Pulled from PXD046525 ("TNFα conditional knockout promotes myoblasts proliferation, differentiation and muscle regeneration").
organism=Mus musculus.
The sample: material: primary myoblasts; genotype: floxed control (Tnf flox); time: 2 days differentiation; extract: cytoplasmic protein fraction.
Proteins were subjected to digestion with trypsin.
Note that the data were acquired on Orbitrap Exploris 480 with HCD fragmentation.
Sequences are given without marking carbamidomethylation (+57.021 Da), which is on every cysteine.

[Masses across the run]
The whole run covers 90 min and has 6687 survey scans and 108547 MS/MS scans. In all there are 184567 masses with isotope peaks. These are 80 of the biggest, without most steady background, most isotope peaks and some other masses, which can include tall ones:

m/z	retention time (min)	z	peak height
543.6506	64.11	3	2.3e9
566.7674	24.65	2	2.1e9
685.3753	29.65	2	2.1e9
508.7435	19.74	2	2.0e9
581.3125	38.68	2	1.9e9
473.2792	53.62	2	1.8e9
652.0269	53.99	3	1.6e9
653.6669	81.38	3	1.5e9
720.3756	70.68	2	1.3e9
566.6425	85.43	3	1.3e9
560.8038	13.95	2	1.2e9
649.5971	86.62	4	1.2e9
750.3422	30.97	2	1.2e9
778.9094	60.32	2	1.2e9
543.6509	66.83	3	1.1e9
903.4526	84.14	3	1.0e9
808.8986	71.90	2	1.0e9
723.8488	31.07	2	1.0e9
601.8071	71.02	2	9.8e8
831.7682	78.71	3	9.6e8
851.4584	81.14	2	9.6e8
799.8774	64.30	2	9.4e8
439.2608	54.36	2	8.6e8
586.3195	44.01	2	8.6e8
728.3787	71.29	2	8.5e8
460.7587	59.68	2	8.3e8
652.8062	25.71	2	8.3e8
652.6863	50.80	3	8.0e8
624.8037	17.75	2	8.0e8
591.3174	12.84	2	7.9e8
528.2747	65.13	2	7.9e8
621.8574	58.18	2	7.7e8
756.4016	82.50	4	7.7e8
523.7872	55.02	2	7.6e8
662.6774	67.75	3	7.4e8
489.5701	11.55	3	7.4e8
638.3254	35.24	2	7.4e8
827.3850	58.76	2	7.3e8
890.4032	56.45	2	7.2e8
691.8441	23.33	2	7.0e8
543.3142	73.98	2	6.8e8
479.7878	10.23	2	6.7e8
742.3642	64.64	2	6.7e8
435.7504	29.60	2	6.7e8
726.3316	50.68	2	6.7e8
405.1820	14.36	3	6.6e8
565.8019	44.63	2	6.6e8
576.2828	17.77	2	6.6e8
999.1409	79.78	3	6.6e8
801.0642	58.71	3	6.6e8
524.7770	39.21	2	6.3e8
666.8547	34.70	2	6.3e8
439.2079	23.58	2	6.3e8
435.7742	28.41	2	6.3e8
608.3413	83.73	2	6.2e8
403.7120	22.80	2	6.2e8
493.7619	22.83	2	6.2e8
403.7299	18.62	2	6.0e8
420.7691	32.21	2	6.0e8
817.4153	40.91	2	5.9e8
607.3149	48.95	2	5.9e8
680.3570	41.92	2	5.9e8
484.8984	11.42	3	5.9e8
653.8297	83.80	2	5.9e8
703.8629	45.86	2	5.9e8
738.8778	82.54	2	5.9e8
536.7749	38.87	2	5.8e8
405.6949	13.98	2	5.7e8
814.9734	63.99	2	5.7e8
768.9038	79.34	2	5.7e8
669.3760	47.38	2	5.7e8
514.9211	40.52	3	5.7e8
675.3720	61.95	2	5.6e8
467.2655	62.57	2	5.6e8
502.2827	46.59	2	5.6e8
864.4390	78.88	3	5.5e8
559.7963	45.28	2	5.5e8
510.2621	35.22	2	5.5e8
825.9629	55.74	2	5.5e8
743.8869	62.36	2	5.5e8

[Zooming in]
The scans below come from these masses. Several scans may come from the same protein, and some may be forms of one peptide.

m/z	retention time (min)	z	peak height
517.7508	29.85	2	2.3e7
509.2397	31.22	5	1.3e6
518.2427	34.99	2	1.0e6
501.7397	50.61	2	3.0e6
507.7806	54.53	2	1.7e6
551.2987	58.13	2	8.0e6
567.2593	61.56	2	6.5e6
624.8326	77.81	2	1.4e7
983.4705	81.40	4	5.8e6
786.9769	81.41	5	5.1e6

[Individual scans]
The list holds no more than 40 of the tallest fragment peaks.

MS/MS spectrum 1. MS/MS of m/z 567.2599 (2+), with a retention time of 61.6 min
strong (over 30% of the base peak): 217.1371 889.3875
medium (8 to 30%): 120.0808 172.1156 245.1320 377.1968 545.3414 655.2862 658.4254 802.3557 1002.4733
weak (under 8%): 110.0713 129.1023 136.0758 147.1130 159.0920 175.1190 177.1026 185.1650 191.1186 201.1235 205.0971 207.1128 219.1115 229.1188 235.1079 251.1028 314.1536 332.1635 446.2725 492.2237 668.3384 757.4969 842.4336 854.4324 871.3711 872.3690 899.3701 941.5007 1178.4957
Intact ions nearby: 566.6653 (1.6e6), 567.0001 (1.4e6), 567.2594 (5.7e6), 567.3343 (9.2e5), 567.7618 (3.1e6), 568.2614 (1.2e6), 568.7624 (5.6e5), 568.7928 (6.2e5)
Peptide: MISFYDMAR
Confidence in the match: near certain, 99%
Labelled peaks: y7+ = 889.39; a2+ = 217.14; immonium F = 120.08; y5+ = 655.29; y6+ = 802.36; b2+ = 245.13; y3+ = 377.20; y8+ = 1002.47; y1+ = 175.12; y4+ = 492.22; internal-IS = 201.12; internal-SF-CO = 207.11; b3+ = 332.16; immonium Y = 136.08; b3-H2O+ = 314.15; internal-SF = 235.11; y7-NH3+ = 872.37; y7-H2O+ = 871.37

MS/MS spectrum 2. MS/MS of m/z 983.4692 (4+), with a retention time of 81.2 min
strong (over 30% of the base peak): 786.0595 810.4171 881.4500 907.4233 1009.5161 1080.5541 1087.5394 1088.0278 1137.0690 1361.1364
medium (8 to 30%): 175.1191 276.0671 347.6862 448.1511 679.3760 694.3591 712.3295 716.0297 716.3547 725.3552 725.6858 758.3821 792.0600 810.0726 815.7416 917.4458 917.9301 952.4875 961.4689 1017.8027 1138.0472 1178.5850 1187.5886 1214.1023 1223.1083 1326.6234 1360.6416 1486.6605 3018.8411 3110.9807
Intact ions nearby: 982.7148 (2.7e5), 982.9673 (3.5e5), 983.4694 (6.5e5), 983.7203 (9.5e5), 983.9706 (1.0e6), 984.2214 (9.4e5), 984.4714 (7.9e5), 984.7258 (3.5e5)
Peptide: IRDEDKESTFGYVHGVSGPVVTACDMAGAAMYELVR
Confidence in the match: very likely, 90%
Labelled peaks: y9+ = 1009.52; b21++ = 1137.07; y10+ = 1080.55; b20++ = 1087.54; y7+ = 881.45; y6+ = 810.42; b25+++ = 907.42; b25++ iso1 = 1361.14; y8+ = 952.49; b23++ = 1223.11; y5+ = 679.38; b20+++ iso1 = 725.69; b25++ = 1360.64; b22-H2O++ = 1178.59; y1+ = 175.12; b21+++ = 758.38; b22+++ = 792.06; b12-H2O++ = 712.33; y13+ = 1486.66; y12+ = 1326.62; internal-CD = 276.07; b23-H2O++ = 1214.10; b20+++ = 725.36; internal-TACD = 448.15; b22++ = 1187.59; b16++ = 917.45; b23+++ = 815.74

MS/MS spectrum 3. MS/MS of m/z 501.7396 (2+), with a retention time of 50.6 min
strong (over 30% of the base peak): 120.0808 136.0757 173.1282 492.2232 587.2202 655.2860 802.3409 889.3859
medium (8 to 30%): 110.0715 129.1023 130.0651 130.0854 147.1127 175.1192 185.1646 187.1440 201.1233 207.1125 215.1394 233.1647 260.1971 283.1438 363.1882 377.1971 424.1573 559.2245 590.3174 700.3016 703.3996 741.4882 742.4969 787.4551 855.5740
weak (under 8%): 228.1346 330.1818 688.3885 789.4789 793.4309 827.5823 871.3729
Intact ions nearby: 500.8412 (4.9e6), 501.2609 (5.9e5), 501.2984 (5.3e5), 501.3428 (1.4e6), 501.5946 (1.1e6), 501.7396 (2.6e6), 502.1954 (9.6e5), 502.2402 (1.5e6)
Relative to scan 1, this peptide measures about 131.04 Da lighter. Recurring here: that scan's y1+, y3+, y4+, y5+ and y7+. Shifted by that mass: scan 1's b3+ to 201.12 (b2+ here).
Peptide: ISFYDMAR
Confidence in the match: near certain, 99%
Labelled peaks: y7+ = 889.39; immonium F = 120.08; y5+ = 655.29; immonium Y = 136.08; a2+ = 173.13; y4+ = 492.22; b2+ = 201.12; y3+ = 377.20; y1+ = 175.12; y7-H2O+ = 871.37; b3-H2O+ = 330.18

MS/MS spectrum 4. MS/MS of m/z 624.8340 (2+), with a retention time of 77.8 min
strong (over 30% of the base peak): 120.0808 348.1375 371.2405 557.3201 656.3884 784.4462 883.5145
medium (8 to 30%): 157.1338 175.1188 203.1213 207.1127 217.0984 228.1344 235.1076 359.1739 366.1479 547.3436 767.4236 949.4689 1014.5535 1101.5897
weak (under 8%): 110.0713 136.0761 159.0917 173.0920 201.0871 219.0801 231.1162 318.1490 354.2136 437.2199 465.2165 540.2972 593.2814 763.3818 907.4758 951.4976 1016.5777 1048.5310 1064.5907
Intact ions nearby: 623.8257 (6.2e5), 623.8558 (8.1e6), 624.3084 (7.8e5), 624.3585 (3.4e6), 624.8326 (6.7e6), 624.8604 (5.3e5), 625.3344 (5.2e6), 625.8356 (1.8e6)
Peptide: FSMVQVWPVR
Confidence in the match: near certain, 99%
Labelled peaks: y6+ = 784.45; y4+ = 557.32; y5+ = 656.39; immonium F = 120.08; y7+ = 883.51; y3+ = 371.24; b3-H2O+ = 348.14; b2+ = 235.11; y8+ = 1014.55; a2+ = 207.11; y9+ = 1101.59; b3+ = 366.15; internal-MV-CO = 203.12; internal-VQ = 228.13; y1+ = 175.12; y6-NH3+ = 767.42; b2-H2O+ = 217.10; internal-MVQ = 359.17; immonium W = 159.09; a4+ = 437.22; y3-NH3+ = 354.21; internal-SM = 219.08; b4+ = 465.22; internal-MV = 231.12; y4-NH3+ = 540.30; internal-SMV = 318.15

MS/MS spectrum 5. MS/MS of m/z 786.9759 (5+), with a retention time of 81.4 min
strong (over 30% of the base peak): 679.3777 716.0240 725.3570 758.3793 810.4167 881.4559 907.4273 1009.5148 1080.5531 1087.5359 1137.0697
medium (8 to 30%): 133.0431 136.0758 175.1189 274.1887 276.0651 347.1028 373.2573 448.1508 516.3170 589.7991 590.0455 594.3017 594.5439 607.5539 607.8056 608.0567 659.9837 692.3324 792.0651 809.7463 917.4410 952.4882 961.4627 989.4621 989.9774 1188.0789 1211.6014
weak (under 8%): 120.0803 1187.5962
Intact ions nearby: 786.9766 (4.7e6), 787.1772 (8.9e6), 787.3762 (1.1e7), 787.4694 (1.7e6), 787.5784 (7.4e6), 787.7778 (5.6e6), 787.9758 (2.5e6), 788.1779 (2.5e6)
Same neutral mass as scan 2, in a different charge state and at about the same time. Shared peaks include that scan's b25+++, y1+, y5+, y6+, y7+, y8+, y9+ and y10+.
Peptide: IRDEDKESTFGYVHGVSGPVVTACDMAGAAMYELVR
Confidence in the match: very likely, 90%
Labelled peaks: y9+ = 1009.51; b20+++ = 725.36; y7+ = 881.46; y6+ = 810.42; b20++ = 1087.54; b21+++ = 758.38; b25+++ = 907.43; y5+ = 679.38; y10+ = 1080.55; b21++ = 1137.07; b22+++ = 792.07; internal-TACD = 448.15; internal-CD = 276.07; y8+ = 952.49; y1+ = 175.12; immonium C(cam) = 133.04; b18+++ = 659.98; b19+++ = 692.33; y4+ = 516.32; internal-ACD = 347.10; b16++ = 917.44; b18++ = 989.46; y2+ = 274.19; immonium Y = 136.08; y11+ = 1211.60; b22++ = 1187.60; immonium F = 120.08

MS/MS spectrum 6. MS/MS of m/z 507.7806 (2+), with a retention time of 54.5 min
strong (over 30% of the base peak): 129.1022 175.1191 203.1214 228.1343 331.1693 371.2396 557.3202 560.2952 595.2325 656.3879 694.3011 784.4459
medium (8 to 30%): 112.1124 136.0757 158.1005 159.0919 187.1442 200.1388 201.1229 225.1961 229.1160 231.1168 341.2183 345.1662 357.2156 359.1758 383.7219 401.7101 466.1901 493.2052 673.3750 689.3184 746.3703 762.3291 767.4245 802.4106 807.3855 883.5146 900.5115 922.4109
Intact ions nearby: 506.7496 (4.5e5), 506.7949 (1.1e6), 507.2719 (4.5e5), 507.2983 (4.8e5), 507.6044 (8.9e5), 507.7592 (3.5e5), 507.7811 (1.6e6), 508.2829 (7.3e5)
Against scan 4, this peptide measures about 234.11 Da lighter. Recurring here: scan 4's y1+, y3+, y4+, y5+, y6+ and y7+. Shifted by that mass: scan 4's b4+ to 231.12 (b2+ here).
Peptide: MVQVWPVR
Confidence in the match: near certain, 99%
Labelled peaks: a2+ = 203.12; y6+ = 784.45; y4+ = 557.32; y5+ = 656.39; internal-VQ = 228.13; y3+ = 371.24; y1+ = 175.12; b3+ = 359.18; immonium W = 159.09; b2+ = 231.12; y7+ = 883.51; y6-NH3+ = 767.42; internal-VQ-CO = 200.14

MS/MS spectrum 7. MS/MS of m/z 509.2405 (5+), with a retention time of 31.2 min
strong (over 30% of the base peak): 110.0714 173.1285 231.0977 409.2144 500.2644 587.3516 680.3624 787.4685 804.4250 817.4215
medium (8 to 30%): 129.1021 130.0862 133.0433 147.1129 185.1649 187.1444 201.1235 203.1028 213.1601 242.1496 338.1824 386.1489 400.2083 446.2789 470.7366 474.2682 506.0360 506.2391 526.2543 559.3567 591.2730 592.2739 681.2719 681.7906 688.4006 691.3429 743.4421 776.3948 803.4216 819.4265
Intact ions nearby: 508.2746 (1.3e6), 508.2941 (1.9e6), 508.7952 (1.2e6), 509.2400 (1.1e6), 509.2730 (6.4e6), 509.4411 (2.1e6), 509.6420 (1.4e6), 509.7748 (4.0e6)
Peptide: HKEENNEHLDDLQAAEHAWQK
Confidence in the match: toss-up, 60%
Labelled peaks: immonium H = 110.07; y1+ = 147.11; y1-H2O+ = 129.10; y8++ = 470.74; y9-NH3++ = 526.25; b4-H2O+ = 506.24; y1-NH3+ = 130.09

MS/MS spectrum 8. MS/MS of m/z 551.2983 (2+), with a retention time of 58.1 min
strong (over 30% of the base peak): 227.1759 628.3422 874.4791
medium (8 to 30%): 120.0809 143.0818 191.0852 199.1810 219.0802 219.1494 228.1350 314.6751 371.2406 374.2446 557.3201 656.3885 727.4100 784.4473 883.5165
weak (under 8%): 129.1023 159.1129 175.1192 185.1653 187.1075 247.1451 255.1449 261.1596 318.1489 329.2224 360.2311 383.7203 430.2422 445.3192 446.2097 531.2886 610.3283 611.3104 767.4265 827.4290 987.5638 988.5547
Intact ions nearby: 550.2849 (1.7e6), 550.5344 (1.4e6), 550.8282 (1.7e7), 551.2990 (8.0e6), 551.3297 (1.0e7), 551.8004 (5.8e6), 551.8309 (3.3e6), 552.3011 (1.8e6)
Against scan 6, the neutral mass is about 87.04 Da heavier. The peaks in common include that scan's y1+, y3+, y4+, y5+, y6+ and y7+. Moved by the same mass: that scan's b2+ to 318.15 (b3+ here), b3+ to 446.21 (b4+ here).
Peptide: SMVQVWPVR
Confidence in the match: near certain, 99%
Labelled peaks: y6+ = 784.45; y5+ = 656.39; y4+ = 557.32; b2+ = 219.08; a2+ = 191.09; y7+ = 883.52; y3+ = 371.24; y6-NH3+ = 767.43; y1+ = 175.12; b3+ = 318.15; b4+ = 446.21

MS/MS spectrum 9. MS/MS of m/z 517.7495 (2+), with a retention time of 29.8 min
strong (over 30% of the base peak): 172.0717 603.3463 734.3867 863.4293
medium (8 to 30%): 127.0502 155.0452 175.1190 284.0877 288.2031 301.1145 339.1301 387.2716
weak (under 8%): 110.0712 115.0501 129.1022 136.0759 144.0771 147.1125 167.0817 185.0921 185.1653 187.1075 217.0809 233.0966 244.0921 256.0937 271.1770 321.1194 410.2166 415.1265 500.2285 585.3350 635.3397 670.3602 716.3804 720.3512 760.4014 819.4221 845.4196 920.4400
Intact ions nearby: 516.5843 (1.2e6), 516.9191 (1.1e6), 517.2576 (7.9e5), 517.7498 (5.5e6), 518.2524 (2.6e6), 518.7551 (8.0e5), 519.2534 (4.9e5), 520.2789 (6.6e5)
Peptide: GNEMSEVLR
Confidence in the match: near certain, 99%
Labelled peaks: y5+ = 603.35; y6+ = 734.39; b2+ = 172.07; y7+ = 863.43; b3+ = 301.11; b3-NH3+ = 284.09; b2-NH3+ = 155.05; y1+ = 175.12; y3+ = 387.27; y2+ = 288.20; y7-H2O+ = 845.42; a2+ = 144.08; y5-H2O+ = 585.34; internal-NE = 244.09; b4-NH3+ = 415.13; internal-SE = 217.08; y6-H2O+ = 716.38; y2-NH3+ = 271.18

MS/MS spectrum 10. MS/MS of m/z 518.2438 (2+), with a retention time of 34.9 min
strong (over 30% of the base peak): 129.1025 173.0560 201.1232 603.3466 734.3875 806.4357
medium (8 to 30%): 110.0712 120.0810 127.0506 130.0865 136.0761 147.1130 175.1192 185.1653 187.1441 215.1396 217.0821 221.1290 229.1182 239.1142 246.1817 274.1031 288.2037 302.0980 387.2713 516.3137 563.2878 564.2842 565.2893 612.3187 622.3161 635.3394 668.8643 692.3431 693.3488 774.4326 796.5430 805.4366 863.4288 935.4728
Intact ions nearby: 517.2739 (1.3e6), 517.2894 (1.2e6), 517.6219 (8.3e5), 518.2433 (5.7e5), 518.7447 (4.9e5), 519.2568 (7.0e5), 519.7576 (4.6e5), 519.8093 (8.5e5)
Relative to scan 9, the neutral mass is about 0.99 Da heavier. Shared peaks include scan 9's y1+, y2+, y3+, y5+, y6+ and y7+. Moved by the same mass: that scan's b2+ to 173.06, b3+ to 302.10.
Peptide: GN[+0.9840]EMSEVLR
Confidence in the match: very likely, 95%
Labelled peaks: y6+ = 734.39; y5+ = 603.35; b2+ = 173.06; y1+ = 175.12; b3+ = 302.10; y4+ = 516.31; y3+ = 387.27; a3+ = 274.10; y7+ = 863.43; y2+ = 288.20

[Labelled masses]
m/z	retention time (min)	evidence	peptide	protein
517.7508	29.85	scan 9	GNEMSEVLR	Atp6v1a
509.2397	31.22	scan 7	HKEENNEHLDDLQAAEHAWQK (uncertain)	Usp8, if the peptide is right
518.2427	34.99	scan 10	GN[+0.9840]EMSEVLR	Atp6v1a
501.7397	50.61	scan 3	ISFYDMAR	Atp6v1a
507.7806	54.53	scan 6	MVQVWPVR	Atp6v1a
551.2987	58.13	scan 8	SMVQVWPVR	Atp6v1a
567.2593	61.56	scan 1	MISFYDMAR	Atp6v1a
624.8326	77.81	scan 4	FSMVQVWPVR	Atp6v1a
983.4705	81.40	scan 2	IRDEDKESTFGYVHGVSGPVVTACDMAGAAMYELVR	Atp6v1a
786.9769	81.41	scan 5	IRDEDKESTFGYVHGVSGPVVTACDMAGAAMYELVR	Atp6v1a

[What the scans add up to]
- Scans 1, 2, 3, 4, 5, 6, 8, 9 and 10: 7 peptides of V-type proton ATPase catalytic subunit A (Atp6v1a, P50516). These scans cover residues 9-44, 203-212, 281-289 and 544-552 of its 617 residues.